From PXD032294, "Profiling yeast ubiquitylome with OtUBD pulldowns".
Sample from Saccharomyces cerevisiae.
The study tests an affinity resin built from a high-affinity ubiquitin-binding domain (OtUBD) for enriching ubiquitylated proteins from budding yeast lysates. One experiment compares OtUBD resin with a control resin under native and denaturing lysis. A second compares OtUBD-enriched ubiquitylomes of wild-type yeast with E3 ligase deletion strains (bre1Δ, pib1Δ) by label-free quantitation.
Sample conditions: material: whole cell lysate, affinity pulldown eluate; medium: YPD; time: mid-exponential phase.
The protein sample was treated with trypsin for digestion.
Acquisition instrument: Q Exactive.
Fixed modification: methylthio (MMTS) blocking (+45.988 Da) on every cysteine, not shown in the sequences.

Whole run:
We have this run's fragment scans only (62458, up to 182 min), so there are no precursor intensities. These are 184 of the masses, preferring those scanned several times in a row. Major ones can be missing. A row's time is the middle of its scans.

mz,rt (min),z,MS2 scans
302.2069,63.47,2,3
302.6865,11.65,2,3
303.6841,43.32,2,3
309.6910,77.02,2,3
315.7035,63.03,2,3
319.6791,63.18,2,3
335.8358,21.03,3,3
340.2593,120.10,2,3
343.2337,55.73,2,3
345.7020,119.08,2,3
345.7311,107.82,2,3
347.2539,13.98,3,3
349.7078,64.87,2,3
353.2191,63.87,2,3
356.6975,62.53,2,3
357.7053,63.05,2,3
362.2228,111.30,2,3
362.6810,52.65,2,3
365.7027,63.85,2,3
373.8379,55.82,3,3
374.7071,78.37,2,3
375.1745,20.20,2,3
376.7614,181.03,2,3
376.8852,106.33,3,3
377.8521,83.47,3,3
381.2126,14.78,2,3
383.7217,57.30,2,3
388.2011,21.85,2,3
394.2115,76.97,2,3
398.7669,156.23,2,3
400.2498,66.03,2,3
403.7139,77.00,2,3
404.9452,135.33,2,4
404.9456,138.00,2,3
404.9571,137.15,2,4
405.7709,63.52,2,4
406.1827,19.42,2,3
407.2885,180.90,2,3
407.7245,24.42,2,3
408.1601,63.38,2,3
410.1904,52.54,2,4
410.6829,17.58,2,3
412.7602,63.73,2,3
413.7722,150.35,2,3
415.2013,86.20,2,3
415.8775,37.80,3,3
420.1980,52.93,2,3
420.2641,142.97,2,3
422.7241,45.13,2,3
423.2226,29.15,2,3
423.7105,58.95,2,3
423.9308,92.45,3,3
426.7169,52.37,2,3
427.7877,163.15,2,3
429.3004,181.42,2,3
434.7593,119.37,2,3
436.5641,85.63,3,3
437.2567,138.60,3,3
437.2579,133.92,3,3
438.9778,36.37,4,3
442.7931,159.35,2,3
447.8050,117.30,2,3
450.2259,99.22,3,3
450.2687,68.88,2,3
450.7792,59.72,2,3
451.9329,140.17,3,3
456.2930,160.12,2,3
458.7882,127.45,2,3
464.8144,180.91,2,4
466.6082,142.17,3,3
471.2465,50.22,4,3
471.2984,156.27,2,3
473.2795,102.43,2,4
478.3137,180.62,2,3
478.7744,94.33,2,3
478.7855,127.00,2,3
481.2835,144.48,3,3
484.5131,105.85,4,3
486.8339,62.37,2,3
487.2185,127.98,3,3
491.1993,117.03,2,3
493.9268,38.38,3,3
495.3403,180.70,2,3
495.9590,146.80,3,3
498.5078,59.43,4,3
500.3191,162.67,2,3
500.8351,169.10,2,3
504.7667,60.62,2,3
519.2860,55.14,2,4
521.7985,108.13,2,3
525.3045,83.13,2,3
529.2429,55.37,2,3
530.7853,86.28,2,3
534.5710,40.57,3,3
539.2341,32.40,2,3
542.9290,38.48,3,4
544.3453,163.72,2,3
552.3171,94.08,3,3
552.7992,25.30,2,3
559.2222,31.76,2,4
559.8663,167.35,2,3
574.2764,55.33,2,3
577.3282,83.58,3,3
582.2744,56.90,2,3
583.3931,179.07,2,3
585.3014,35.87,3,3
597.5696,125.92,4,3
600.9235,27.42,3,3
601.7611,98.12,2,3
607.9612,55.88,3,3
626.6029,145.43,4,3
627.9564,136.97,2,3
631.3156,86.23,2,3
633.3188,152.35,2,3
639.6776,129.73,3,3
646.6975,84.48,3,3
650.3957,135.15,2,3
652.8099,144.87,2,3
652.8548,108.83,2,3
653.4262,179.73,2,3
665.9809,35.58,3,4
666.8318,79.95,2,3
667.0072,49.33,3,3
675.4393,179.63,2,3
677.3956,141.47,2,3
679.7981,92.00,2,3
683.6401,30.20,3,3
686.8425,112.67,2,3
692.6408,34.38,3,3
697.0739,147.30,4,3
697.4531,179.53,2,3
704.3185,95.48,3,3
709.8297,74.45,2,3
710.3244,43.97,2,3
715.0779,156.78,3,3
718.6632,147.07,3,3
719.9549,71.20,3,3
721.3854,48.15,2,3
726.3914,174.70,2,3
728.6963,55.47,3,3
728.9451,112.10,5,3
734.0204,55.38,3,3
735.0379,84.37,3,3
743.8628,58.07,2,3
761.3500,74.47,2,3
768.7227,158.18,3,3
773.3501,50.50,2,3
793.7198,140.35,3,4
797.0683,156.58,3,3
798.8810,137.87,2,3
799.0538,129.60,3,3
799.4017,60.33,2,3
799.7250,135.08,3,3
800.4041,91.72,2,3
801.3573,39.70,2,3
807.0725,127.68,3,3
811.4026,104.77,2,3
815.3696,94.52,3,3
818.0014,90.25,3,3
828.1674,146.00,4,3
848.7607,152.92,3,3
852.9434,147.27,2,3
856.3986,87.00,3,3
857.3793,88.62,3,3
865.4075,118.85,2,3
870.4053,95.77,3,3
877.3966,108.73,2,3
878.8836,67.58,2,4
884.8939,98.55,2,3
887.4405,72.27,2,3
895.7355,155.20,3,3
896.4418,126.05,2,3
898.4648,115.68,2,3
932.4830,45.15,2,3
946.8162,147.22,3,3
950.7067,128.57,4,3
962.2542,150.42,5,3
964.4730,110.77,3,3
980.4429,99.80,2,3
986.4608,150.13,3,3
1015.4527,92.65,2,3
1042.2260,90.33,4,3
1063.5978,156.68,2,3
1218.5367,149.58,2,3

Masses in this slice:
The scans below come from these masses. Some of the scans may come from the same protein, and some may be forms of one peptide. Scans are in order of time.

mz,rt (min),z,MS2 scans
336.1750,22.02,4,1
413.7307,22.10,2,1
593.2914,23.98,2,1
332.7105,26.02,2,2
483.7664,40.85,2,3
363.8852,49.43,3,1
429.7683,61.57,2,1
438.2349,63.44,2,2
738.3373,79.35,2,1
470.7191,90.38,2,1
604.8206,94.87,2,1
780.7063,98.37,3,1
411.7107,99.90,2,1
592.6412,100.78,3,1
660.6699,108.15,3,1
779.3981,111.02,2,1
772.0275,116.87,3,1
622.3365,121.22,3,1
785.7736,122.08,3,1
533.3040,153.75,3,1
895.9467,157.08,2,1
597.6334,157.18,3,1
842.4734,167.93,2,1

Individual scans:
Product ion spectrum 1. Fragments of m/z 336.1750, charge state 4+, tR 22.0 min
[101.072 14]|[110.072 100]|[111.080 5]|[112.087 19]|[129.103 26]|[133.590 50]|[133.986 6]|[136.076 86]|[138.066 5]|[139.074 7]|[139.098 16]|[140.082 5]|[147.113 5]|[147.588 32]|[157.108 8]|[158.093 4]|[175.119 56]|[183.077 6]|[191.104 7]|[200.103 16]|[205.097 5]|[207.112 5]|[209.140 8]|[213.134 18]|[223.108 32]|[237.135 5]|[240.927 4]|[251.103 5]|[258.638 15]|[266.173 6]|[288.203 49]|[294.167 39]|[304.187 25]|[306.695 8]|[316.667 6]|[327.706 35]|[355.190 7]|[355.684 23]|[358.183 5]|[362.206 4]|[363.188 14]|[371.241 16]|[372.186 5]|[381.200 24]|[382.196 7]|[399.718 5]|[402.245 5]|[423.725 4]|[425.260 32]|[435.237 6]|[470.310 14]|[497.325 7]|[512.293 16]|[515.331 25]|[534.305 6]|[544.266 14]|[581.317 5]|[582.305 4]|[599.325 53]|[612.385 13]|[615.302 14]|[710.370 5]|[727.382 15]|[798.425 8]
Peak annotations: 175.119 [y1], 288.203 [y2], 425.260 [y3], 213.134 [y3^2], 512.293 [y4], 599.325 [y5], 727.382 [y6], 798.425 [y7], 399.718 [y7^2], 294.167 [b2], 147.588 [b2^2], 381.200 [b3], 191.104 [b3^2], 544.266 [b4], 615.302 [b5], 372.186 [b6^2], 157.108 [y1-H2O], 158.093 [y1-NH3], 581.317 [y5-H2O], 582.305 [y5-NH3], 710.370 [y6-NH3], 355.190 [y6-H2O^2], 355.684 [y6-NH3^2], 139.074 [b2-NH3^2], 363.188 [b3-H2O], 266.173 [a2], 200.103 [int AQ], 223.108 [int SY-CO], 251.103 [int SY], 101.072 [imm Q], 110.072 [imm H], 112.087 [imm R-NH3], 136.076 [imm Y]
Putative IDs:
* RHSYAQSSHIR (0.99)
Source protein: Small ribosomal subunit protein eS1B (RPS1B, P23248) (or a close relative)

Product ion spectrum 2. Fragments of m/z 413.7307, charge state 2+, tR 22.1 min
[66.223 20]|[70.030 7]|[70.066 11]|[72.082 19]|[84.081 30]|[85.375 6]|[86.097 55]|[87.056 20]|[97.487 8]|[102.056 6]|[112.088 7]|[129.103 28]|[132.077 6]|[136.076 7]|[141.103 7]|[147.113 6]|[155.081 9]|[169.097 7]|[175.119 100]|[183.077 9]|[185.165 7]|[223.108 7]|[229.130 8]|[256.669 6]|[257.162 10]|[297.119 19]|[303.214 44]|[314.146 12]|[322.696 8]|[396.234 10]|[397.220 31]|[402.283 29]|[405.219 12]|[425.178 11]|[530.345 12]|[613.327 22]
Peak annotations: 175.119 [y1], 303.214 [y2], 402.283 [y3], 530.345 [y4], 322.696 [y5^2], 183.077 [b2], 297.119 [b3], 425.178 [b4], 257.162 [y4-NH3^2], 155.081 [a2], 405.219 [precursor-NH3^2], 314.146 [int ANQ], 72.082 [imm V], 84.081 [imm K-NH3], 87.056 [imm N], 112.088 [imm R-NH3]
Putative IDs:
* (-17.03)-QANQVKR (0.99)
Source protein: Small ribosomal subunit protein eS1B (RPS1B, P23248) (or a close relative)

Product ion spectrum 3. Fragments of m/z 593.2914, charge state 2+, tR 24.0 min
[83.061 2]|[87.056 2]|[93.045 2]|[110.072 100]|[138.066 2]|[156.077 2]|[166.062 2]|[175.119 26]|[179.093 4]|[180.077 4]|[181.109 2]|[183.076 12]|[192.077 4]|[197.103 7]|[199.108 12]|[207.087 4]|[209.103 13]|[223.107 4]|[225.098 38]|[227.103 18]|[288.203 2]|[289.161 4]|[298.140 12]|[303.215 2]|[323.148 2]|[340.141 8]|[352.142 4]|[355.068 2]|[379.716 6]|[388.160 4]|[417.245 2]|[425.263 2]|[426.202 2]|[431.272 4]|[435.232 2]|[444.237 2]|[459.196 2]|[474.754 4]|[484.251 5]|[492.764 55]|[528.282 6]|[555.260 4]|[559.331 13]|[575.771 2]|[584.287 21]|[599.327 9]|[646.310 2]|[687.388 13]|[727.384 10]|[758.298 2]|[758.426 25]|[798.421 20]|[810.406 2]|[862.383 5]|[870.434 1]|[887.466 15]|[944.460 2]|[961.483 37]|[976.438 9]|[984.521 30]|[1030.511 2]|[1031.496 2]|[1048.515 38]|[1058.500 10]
Against scan 1, the neutral mass is about 156.10 Da lighter. Shared peaks include that scan's y1, y2, y3, y5, y6 and y7. Shifted by that mass: scan 1's b3 to 225.098 (b2 here), b4 to 388.160 (b3 here), b5 to 459.196 (b4 here).
Peak annotations: 175.119 [y1], 288.203 [y2], 425.263 [y3], 599.327 [y5], 727.384 [y6], 798.421 [y7], 961.483 [y8], 1048.515 [y9], 225.098 [b2], 388.160 [b3], 459.196 [b4], 944.460 [y8-NH3], 1030.511 [y9-H2O], 1031.496 [y9-NH3], 207.087 [b2-H2O], 197.103 [a2], 584.287 [precursor-H2O^2], 110.072 [imm H]
Putative IDs:
* HSYAQSSHIR (0.99)
Source protein: Small ribosomal subunit protein eS1B (RPS1B, P23248) (or a close relative)
Likely interfering peptide: AHNSENDLER/2 at m/z 592.77, with 209.103 [b2], 323.148 [b3], 417.245 [y3], 862.383 [y7], 976.438 [y8]

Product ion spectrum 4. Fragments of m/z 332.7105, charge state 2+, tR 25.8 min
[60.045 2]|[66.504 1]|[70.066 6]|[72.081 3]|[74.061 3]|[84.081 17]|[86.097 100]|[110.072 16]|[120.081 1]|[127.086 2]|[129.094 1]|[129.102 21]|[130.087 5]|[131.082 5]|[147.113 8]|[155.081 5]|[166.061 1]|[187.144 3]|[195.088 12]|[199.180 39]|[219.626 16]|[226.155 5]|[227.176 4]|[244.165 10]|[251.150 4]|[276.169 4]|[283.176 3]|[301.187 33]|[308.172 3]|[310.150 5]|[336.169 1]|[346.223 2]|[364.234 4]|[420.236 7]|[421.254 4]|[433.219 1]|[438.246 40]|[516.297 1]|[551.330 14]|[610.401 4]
Peak annotations: no ion series assigned
Putative IDs: none found

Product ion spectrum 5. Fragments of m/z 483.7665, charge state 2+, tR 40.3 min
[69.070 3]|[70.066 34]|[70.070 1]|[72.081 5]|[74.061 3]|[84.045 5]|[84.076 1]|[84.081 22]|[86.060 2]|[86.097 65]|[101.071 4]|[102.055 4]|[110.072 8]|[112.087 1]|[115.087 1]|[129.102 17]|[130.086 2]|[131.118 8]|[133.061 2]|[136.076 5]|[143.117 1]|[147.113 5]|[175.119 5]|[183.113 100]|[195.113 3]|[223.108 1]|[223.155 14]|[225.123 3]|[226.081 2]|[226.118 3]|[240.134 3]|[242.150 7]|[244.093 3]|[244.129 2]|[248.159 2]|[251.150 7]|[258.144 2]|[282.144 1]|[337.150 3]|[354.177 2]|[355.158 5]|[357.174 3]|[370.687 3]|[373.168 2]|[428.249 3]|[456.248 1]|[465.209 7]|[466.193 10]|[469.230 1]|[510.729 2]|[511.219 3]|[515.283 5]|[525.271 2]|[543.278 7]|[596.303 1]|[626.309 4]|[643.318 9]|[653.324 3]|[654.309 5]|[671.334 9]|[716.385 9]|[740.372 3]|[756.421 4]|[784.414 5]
Peak annotations: no ion series assigned
Putative IDs: none found

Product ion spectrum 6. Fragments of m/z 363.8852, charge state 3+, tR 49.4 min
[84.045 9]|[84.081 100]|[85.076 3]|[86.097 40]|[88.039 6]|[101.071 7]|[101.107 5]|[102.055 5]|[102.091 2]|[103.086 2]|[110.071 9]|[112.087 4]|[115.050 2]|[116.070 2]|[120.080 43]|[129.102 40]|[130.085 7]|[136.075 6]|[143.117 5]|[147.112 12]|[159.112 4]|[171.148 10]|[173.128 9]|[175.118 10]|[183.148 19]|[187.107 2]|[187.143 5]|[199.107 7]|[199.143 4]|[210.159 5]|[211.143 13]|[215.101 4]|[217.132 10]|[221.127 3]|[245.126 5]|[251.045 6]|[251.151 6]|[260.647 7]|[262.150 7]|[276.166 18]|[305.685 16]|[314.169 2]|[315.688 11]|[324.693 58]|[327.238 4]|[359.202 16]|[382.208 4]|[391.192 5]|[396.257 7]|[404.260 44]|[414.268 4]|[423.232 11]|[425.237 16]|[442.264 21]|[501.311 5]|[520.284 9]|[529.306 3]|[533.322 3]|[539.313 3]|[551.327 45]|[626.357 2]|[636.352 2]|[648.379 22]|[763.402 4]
Peak annotations: 147.112 [y1], 404.260 [y3], 551.327 [y4], 276.166 [y4^2], 648.379 [y5], 324.693 [y5^2], 763.402 [y6], 382.208 [y6^2], 327.238 [b3], 442.264 [b4], 539.313 [b5], 129.102 [y1-H2O], 130.085 [y1-NH3], 533.322 [y4-H2O], 315.688 [y5-H2O^2], 423.232 [y7-NH3^2], 210.159 [b2-H2O], 211.143 [b2-NH3], 425.237 [b4-NH3], 101.107 [a1], 414.268 [a4], 171.148 [int VV-CO], 187.107 [int VD-CO], 199.143 [int VV], 215.101 [int VD], 217.132 [int PF-CO], 245.126 [int PF], 314.169 [int VVD], 84.081 [imm K-NH3], 88.039 [imm D], 112.087 [imm R-NH3], 120.080 [imm F]
Putative IDs:
* KVVDPFTRK (0.99)
Source protein: Small ribosomal subunit protein eS1B (RPS1B, P23248)

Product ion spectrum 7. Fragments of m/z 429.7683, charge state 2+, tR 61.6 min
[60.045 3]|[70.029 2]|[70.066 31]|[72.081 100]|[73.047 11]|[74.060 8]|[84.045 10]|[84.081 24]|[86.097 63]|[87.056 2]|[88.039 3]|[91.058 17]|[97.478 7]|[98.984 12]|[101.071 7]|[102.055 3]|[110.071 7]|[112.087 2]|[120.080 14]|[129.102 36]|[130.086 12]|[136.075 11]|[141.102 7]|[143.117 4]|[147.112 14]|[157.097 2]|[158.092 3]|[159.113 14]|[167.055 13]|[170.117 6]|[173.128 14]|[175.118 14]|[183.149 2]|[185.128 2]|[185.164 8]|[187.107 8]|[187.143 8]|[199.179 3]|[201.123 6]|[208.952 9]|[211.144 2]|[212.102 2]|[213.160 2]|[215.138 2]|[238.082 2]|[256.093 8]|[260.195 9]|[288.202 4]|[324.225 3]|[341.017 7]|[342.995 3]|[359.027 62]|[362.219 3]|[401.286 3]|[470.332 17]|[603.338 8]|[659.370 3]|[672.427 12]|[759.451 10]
Peak annotations: 147.112 [y1], 260.195 [y2], 470.332 [y4], 672.427 [y6], 759.451 [y7], 187.107 [b2], 129.102 [y1-H2O], 130.086 [y1-NH3], 159.113 [a2], 183.149 [int PL-CO], 211.144 [int PL], 324.225 [int PLL], 60.045 [imm S], 70.066 [imm P], 72.081 [imm V], 74.060 [imm T], 84.081 [imm K-NH3], 86.097 [imm L/I]
Putative IDs:
* VSTTPLLK (0.95)
Source protein: Chromatin-remodeling ATPase INO80 (INO80, P53115)

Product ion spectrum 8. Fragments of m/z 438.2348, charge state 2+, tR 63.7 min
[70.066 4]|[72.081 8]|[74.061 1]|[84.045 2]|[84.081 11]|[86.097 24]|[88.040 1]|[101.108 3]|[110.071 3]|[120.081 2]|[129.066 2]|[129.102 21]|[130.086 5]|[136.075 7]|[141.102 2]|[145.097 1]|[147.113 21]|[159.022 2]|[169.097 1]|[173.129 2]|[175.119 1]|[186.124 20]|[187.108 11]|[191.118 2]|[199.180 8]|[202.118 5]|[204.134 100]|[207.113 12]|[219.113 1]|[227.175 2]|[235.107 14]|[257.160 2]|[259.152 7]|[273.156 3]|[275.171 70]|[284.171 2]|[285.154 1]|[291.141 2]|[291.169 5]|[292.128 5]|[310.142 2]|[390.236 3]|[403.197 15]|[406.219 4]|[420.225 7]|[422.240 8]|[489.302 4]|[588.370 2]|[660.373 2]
Peak annotations: 147.113 [y1], 204.134 [y2], 275.171 [y3], 489.302 [y5], 129.102 [y1-H2O], 130.086 [y1-NH3], 186.124 [y2-H2O], 187.108 [y2-NH3], 257.160 [y3-H2O], 129.066 [int AG], 74.061 [imm T], 84.045 [imm E-H2O], 84.081 [imm K-NH3], 86.097 [imm L/I], 101.108 [imm K]
Putative IDs:
* AWEITAGK (0.45)
Source protein: tRNA (34-2'-O)-methyltransferase regulator RTT10 (RTT10, Q08924), if the peptide is right

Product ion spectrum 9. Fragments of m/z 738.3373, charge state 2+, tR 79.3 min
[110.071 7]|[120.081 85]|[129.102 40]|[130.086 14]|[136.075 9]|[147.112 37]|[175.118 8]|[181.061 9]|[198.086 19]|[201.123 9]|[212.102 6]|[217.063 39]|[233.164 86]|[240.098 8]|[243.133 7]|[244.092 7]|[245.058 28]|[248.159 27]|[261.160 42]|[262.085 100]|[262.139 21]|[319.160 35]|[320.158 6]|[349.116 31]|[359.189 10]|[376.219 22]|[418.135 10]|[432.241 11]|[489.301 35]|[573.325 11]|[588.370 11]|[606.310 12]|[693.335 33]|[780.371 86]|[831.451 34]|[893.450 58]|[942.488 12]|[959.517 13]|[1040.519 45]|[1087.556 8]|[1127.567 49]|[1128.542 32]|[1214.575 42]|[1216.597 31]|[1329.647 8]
Peak annotations: 147.112 [y1], 262.139 [y2], 319.160 [y3], 432.241 [y4], 606.310 [y6], 693.335 [y7], 780.371 [y8], 893.450 [y9], 1040.519 [y10], 1127.567 [y11], 1214.575 [y12], 262.085 [b2], 349.116 [b3], 129.102 [y1-H2O], 130.086 [y1-NH3], 198.086 [b2-CH4SO], 245.058 [b2-NH3], 418.135 [b4-H2O], 201.123 [int LS], 233.164 [int FL-CO], 261.160 [int FL], 120.081 [imm F]
Putative IDs:
* M(+15.99)NSSFLSSSSIGDK (0.99)
Source protein: Uncharacterized transporter YBR287W (YBR287W, P38355)

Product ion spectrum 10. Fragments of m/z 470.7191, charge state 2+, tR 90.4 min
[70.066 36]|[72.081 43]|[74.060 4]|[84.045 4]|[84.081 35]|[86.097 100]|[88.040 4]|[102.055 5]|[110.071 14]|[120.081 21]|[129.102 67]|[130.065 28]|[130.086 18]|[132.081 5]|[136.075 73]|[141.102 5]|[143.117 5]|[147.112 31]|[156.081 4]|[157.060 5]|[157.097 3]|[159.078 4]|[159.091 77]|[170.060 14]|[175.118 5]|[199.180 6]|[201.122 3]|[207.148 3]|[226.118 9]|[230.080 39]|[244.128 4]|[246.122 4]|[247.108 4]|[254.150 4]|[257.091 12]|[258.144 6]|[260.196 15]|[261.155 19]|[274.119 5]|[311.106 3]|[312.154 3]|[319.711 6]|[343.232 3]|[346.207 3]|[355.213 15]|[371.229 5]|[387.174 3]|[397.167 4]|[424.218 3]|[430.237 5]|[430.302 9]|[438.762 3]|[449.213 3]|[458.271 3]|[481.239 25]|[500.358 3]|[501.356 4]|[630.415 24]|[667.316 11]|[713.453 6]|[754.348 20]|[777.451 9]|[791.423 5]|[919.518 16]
Peak annotations: 147.112 [y1], 261.155 [y2], 424.218 [y3], 481.239 [y4], 667.316 [y5], 754.348 [y6], 274.119 [b2], 129.102 [y1-H2O], 130.086 [y1-NH3], 244.128 [y2-NH3], 246.122 [a2], 84.081 [imm K-NH3], 136.075 [imm Y], 159.091 [imm W]
Putative IDs:
* WSWGYNK (0.99)
Source protein: Uncharacterized transporter YBR287W (YBR287W, P38355)

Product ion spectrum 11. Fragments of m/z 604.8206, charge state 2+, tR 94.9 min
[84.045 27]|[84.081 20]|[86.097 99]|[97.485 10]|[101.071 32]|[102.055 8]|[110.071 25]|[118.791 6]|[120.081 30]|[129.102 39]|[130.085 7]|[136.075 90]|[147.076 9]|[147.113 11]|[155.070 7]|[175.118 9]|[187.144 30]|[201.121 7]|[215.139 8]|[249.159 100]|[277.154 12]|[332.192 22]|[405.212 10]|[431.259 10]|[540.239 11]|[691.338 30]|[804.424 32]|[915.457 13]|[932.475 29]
Peak annotations: 147.113 [y1], 332.192 [y3], 431.259 [y4], 691.338 [y6], 804.424 [y7], 932.475 [y8], 277.154 [b2], 405.212 [b3], 129.102 [y1-H2O], 130.085 [y1-NH3], 915.457 [y8-NH3], 249.159 [a2], 84.045 [imm E-H2O], 84.081 [imm K-NH3], 86.097 [imm L/I], 101.071 [imm Q], 102.055 [imm E], 136.075 [imm Y]
Putative IDs:
* YIQIEMVGQK (0.99)
Source protein: U3 small nucleolar RNA-associated protein 22 (UTP22, P53254)

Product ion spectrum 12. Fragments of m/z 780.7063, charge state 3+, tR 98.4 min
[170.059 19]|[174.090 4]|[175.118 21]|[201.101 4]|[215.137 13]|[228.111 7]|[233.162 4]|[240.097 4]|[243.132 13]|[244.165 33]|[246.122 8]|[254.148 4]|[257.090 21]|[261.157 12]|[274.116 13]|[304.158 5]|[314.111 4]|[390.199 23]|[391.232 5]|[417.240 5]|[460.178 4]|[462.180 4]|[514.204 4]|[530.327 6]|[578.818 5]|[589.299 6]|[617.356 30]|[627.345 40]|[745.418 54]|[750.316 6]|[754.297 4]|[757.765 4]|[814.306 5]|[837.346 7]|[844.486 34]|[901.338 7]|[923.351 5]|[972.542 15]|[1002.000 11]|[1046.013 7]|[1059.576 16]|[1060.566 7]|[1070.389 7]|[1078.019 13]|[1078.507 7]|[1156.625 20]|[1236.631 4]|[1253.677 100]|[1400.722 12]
Peak annotations: 175.118 [y1], 304.158 [y2], 417.240 [y3], 530.327 [y4], 617.356 [y5], 745.418 [y6], 844.486 [y7], 972.542 [y8], 1059.576 [y9], 1156.625 [y10], 578.818 [y10^2], 1253.677 [y11], 627.345 [y11^2], 1400.722 [y12], 274.116 [b2], 460.178 [b4], 1236.631 [y11-NH3], 923.351 [b8-NH3], 462.180 [b8-NH3^2], 1070.389 [b9-NH3], 246.122 [a2], 215.137 [int LE-CO], 243.132 [int LE], 514.204 [int TQHM(+15.99)]
Putative IDs:
* WSGENTQHM(+15.99)PPSQVQSLLER (0.99)
Source protein: Uncharacterized transporter YBR287W (YBR287W, P38355)

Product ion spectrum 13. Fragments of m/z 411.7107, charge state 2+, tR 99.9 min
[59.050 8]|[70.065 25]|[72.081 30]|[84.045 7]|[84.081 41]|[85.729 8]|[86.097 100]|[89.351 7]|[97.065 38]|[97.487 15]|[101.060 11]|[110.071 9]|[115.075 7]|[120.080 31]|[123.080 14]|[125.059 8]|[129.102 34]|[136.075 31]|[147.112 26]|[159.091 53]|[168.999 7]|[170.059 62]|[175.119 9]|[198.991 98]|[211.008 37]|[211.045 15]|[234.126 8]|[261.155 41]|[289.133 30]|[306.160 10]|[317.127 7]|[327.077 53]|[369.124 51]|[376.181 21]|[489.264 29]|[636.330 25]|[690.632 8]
Peak annotations: 147.112 [y1], 261.155 [y3], 376.181 [y4], 489.264 [y5], 636.330 [y6], 129.102 [y1-H2O], 306.160 [a2], 84.081 [imm K-NH3], 86.097 [imm L/I], 120.080 [imm F], 159.091 [imm W]
Putative IDs:
* WFLDGGK (0.99)
Source protein: Non-SCF-type F-box protein ROY1 (ROY1, Q04847)

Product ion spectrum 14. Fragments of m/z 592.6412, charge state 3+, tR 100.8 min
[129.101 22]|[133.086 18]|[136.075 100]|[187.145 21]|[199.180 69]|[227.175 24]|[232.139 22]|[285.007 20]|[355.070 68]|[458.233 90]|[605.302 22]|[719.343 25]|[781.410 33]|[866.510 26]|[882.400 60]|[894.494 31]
Peak annotations: 232.139 [y2], 458.233 [y4], 605.302 [y5], 719.343 [y6], 882.400 [y7], 781.410 [b7], 894.494 [b8], 866.510 [a8], 136.075 [imm Y]
Putative IDs:
* RPLPETSIYNFPEGR (0.90)
Source protein: NADPH-dependent 1-acyldihydroxyacetone phosphate reductase (AYR1, P40471)

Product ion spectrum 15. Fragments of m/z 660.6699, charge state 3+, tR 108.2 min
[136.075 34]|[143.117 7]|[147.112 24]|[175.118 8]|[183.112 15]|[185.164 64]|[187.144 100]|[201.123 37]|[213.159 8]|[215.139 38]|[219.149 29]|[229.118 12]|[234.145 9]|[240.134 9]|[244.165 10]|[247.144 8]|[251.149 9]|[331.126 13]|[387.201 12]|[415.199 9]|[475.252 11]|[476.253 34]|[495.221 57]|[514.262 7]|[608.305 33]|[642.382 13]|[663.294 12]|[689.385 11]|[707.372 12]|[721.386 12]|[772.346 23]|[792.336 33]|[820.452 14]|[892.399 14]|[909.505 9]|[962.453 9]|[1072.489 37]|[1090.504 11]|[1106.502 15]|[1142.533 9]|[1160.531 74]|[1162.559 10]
Peak annotations: 147.112 [y1], 234.145 [y2], 663.294 [y6], 792.336 [y7], 962.453 [y9], 1160.531 [y11], 213.159 [b2], 707.372 [b6], 820.452 [b7], 1142.533 [y11-H2O], 185.164 [a2], 495.221 [int DELH]
Putative IDs:
* VLDELHIPTAVEENEGSK (0.90)
Source protein: N-acyl-phosphatidylethanolamine-hydrolyzing phospholipase D, mitochondrial (FMP30, Q02883)

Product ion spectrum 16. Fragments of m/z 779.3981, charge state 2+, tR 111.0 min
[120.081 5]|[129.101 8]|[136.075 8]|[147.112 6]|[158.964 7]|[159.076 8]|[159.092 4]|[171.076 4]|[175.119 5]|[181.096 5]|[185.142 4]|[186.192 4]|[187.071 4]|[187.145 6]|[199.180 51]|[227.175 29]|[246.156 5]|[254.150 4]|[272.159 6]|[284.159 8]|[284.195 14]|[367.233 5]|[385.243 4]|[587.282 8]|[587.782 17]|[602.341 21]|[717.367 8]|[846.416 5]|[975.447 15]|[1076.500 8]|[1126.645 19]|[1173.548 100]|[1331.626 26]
Peak annotations: 175.119 [y1], 246.156 [y2], 602.341 [y5], 717.367 [y6], 846.416 [y7], 975.447 [y8], 1076.500 [y9], 1173.548 [y10], 587.282 [y10^2], 1331.626 [y12], 227.175 [b2], 284.195 [b3], 385.243 [b4], 367.233 [b4-H2O], 199.180 [a2], 159.076 [int GT], 254.150 [int LGT-H2O], 272.159 [int LGT], 159.092 [imm W]
Putative IDs:
* LLGTPTEEDWAVAR (0.99)
Source protein: Serine/threonine-protein kinase BUR1 (SGV1, P23293)

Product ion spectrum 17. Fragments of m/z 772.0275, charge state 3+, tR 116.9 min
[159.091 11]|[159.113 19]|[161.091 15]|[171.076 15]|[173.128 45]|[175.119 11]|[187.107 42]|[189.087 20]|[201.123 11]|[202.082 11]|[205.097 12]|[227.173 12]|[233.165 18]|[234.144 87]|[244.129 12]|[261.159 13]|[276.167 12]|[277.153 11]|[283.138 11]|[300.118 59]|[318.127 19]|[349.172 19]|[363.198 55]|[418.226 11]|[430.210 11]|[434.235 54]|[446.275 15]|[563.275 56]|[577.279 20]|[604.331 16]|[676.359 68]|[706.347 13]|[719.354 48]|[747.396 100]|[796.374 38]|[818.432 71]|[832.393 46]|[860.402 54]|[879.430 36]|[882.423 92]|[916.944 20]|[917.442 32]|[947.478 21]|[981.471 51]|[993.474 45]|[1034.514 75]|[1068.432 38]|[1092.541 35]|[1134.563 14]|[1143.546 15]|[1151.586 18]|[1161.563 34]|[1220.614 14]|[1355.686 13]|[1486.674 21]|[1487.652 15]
Peak annotations: 234.144 [y2], 349.172 [y3], 577.279 [y5], 796.374 [y14^2], 860.402 [y16^2], 916.944 [y17^2], 189.087 [b2], 318.127 [b3], 171.076 [b2-H2O], 300.118 [b3-H2O], 161.091 [a2], 917.442 [y17^2 13C]
Putative IDs:
* TSEYLGAPSCRPTIVDEVDSK at M+1 (0.90)
Source protein: DNA mismatch repair protein MSH6 (MSH6, Q03834)

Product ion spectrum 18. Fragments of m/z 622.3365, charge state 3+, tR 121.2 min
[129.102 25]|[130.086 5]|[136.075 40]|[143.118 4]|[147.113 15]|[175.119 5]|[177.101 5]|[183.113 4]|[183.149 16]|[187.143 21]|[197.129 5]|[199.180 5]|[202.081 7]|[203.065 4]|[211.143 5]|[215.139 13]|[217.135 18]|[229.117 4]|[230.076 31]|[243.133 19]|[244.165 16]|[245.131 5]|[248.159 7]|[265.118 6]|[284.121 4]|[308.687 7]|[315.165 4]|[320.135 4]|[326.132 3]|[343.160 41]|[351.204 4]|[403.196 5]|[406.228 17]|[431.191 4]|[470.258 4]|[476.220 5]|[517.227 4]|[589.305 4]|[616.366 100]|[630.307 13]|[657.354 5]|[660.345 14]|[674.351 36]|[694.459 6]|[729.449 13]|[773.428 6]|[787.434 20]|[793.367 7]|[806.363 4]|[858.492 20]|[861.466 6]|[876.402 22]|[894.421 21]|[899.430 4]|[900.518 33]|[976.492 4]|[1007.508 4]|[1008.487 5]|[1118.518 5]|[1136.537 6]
Peak annotations: 147.113 [y1], 248.159 [y2], 406.228 [y4], 616.366 [y6], 308.687 [y6^2], 729.449 [y7], 858.492 [y8], 203.065 [b2], 517.227 [b5], 630.307 [b6], 793.367 [b7], 894.421 [b8], 1007.508 [b9], 1136.537 [b10], 129.102 [y1-H2O], 130.086 [y1-NH3], 876.402 [b8-H2O], 1118.518 [b10-H2O], 183.149 [int IP-CO], 187.143 [int TI-CO], 197.129 [int TI-H2O], 211.143 [int IP], 215.139 [int TI], 243.133 [int EI], 265.118 [int YT], 315.165 [int GKE], 470.258 [int PISAT], 136.075 [imm Y]
Putative IDs:
* DSGKEIYTIEIPISATK (0.99)
Source protein: DNA mismatch repair protein MSH6 (MSH6, Q03834)

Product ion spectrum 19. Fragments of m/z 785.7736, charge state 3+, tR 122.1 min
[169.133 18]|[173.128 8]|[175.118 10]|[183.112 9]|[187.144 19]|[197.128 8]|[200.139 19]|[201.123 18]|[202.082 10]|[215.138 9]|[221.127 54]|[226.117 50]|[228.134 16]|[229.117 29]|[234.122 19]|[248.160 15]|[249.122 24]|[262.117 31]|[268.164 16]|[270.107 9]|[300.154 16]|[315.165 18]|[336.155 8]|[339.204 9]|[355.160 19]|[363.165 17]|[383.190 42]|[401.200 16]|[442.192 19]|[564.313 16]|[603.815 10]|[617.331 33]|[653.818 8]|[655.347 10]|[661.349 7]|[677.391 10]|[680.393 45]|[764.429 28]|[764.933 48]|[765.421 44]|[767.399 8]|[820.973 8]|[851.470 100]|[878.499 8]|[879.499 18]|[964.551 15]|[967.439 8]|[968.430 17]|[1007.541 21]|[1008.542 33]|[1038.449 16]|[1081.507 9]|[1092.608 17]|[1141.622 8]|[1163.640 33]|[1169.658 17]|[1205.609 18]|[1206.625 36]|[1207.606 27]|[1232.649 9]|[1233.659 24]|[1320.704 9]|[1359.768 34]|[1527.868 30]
Peak annotations: 655.347 [y6], 851.470 [y8], 964.551 [y9], 1092.608 [y10], 1163.640 [y11], 1359.768 [y13], 680.393 [y13^2], 1527.868 [y15], 764.429 [y15^2], 820.973 [y16^2], 229.117 [b2], 300.154 [b3], 401.200 [b4], 383.190 [b4-H2O], 201.123 [a2], 268.164 [int APV], 315.165 [int ISN], 339.204 [int QLP], 564.313 [int PAPVAQ], 764.933 [y15^2 13C]
Putative IDs:
* LDATISNLPAPVAQLPVHQSGVK (0.99)
Source protein: tRNA (34-2'-O)-methyltransferase regulator RTT10 (RTT10, Q08924)

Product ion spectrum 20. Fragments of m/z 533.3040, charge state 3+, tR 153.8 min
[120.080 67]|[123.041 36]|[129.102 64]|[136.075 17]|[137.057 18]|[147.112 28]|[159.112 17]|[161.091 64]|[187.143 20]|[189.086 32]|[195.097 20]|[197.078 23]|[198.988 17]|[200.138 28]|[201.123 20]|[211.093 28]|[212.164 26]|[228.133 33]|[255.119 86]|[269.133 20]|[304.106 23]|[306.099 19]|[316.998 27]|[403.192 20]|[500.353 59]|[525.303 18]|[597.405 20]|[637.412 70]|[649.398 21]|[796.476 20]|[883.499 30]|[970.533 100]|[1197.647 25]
Peak annotations: 147.112 [y1], 649.398 [y5], 796.476 [y6], 883.499 [y7], 970.533 [y8], 1197.647 [y10], 189.086 [b2], 129.102 [y1-H2O], 161.091 [a2], 120.080 [imm F]
Putative IDs:
* TSVLNLSSFFNLKK (0.99)
Source protein: U3 small nucleolar RNA-associated protein 22 (UTP22, P53254)

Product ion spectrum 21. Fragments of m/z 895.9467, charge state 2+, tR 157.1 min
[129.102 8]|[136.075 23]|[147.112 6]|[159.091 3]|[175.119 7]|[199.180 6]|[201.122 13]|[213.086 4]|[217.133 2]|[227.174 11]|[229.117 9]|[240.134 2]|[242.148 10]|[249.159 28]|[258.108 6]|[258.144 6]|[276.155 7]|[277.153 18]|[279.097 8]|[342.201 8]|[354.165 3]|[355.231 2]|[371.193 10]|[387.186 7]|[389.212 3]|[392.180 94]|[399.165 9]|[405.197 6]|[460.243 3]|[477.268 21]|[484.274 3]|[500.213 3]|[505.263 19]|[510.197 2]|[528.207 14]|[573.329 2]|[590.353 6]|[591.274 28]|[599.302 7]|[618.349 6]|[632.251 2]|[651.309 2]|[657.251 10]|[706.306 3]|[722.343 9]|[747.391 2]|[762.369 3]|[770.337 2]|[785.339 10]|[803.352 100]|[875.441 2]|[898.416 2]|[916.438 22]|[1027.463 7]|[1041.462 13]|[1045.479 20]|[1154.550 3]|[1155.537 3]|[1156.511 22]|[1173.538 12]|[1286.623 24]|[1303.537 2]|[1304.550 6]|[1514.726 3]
Peak annotations: 147.112 [y1], 276.155 [y2], 405.197 [y3], 591.274 [y4], 706.306 [y5], 803.352 [y6], 916.438 [y7], 1045.479 [y8], 1173.538 [y9], 1286.623 [y10], 1514.726 [y12], 277.153 [b2], 392.180 [b3], 505.263 [b4], 618.349 [b5], 875.441 [b7], 129.102 [y1-H2O], 258.144 [y2-H2O], 387.186 [y3-H2O], 785.339 [y6-H2O], 1027.463 [y8-H2O], 1155.537 [y9-H2O], 1156.511 [y9-NH3], 249.159 [a2], 477.268 [a4], 590.353 [a5], 199.180 [int IL-CO], 201.122 [int DI-CO], 213.086 [int PD], 227.174 [int IL], 229.117 [int DI], 242.148 [int LQ], 258.108 [int QE], 279.097 [int YD], 342.201 [int DIL], 355.231 [int ILQ], 371.193 [int LQE], 399.165 [int PDW], 484.274 [int ILQE], 528.207 [int PDWE], 657.251 [int PDWEE], 136.075 [imm Y], 159.091 [imm W]
Putative IDs:
* LYDILQEIPDWEEK (0.99)
Source protein: U3 small nucleolar RNA-associated protein 22 (UTP22, P53254)

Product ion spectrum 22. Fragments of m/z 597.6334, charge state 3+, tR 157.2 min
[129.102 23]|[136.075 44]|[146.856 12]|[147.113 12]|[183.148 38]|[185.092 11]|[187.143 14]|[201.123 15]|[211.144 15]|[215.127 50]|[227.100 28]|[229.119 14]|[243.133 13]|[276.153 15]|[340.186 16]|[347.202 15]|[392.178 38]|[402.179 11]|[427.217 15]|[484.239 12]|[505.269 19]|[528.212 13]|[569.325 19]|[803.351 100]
The same neutral mass as scan 21, at another charge and at about the same time. The peaks in common include that scan's b3, y1, y2 and y6.
Peak annotations: 147.113 [y1], 276.153 [y2], 803.351 [y6], 402.179 [y6^2], 392.178 [b3], 129.102 [y1-H2O], 183.148 [int IP-CO], 201.123 [int DI-CO], 211.144 [int IP], 229.119 [int DI], 243.133 [int EI], 340.186 [int EIP], 136.075 [imm Y]
Putative IDs:
* LYDILQEIPDWEEK (0.90)
Source protein: U3 small nucleolar RNA-associated protein 22 (UTP22, P53254)

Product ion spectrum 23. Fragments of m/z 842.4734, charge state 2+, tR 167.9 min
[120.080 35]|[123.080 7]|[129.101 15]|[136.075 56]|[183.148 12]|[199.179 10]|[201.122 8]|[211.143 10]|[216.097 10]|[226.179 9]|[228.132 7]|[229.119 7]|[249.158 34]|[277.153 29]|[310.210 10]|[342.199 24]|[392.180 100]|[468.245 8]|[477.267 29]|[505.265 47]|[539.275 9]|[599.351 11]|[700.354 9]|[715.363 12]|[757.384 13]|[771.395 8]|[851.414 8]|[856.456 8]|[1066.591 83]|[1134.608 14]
Peak annotations: 468.245 [y4], 539.275 [y5], 757.384 [y7], 856.456 [y8], 1066.591 [y10], 277.153 [b2], 392.180 [b3], 505.265 [b4], 129.101 [y1-H2O], 249.158 [a2], 477.267 [a4], 183.148 [int IP-CO], 201.122 [int LD-CO], 211.143 [int IP], 229.119 [int LD], 310.210 [int PIV], 342.199 [int LDI], 599.351 [int PIVFAA], 120.080 [imm F], 136.075 [imm Y]
Putative IDs:
* YLDIIPIVFAAYTGK (0.99)
Source protein: Non-SCF-type F-box protein ROY1 (ROY1, Q04847)

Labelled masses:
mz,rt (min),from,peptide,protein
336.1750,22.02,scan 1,RHSYAQSSHIR,RPS1B (or a close relative)
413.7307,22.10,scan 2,(-17.03)-QANQVKR,RPS1B (or a close relative)
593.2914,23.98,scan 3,HSYAQSSHIR,RPS1B (or a close relative)
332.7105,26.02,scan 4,not assigned,-
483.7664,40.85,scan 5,not assigned,-
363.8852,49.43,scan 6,KVVDPFTRK,RPS1B
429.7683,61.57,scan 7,VSTTPLLK,INO80
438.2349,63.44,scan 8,AWEITAGK (only a guess),"RTT10, if the peptide is right"
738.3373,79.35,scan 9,M(+15.99)NSSFLSSSSIGDK,YBR287W
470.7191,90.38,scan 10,WSWGYNK,YBR287W
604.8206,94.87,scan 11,YIQIEMVGQK,UTP22
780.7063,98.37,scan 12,WSGENTQHM(+15.99)PPSQVQSLLER,YBR287W
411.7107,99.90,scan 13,WFLDGGK,ROY1
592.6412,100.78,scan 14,RPLPETSIYNFPEGR,AYR1
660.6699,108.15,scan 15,VLDELHIPTAVEENEGSK,FMP30
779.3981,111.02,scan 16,LLGTPTEEDWAVAR,SGV1
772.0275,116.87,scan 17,TSEYLGAPSCRPTIVDEVDSK at M+1,MSH6
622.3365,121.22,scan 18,DSGKEIYTIEIPISATK,MSH6
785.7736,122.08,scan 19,LDATISNLPAPVAQLPVHQSGVK,RTT10
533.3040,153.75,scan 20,TSVLNLSSFFNLKK,UTP22
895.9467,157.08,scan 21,LYDILQEIPDWEEK,UTP22
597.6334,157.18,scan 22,LYDILQEIPDWEEK,UTP22
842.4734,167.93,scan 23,YLDIIPIVFAAYTGK,ROY1

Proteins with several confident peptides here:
- Scans 1, 2, 3 and 6: 4 peptides of Small ribosomal subunit protein eS1B (RPS1B, P23248). These scans cover residues 19-27 and 146-162 of its 255 residues. 3 of the peptides could also come from a close relative.
- Scans 9, 10 and 12: 3 peptides of Uncharacterized transporter YBR287W (YBR287W, P38355). These scans cover residues 169-175, 179-198 and 225-238 of its 427 residues.
- Scans 11, 20, 21 and 22: 3 peptides of U3 small nucleolar RNA-associated protein 22 (UTP22, P53254). These scans cover residues 131-144, 580-589 and 719-732 of its 1237 residues.
- Scans 13 and 23: 2 peptides of Non-SCF-type F-box protein ROY1 (ROY1, Q04847). These scans cover residues 60-66 and 441-455 of its 553 residues.
- Scans 17 and 18: 2 peptides of DNA mismatch repair protein MSH6 (MSH6, Q03834). These scans cover residues 819-835 and 914-934 of its 1242 residues.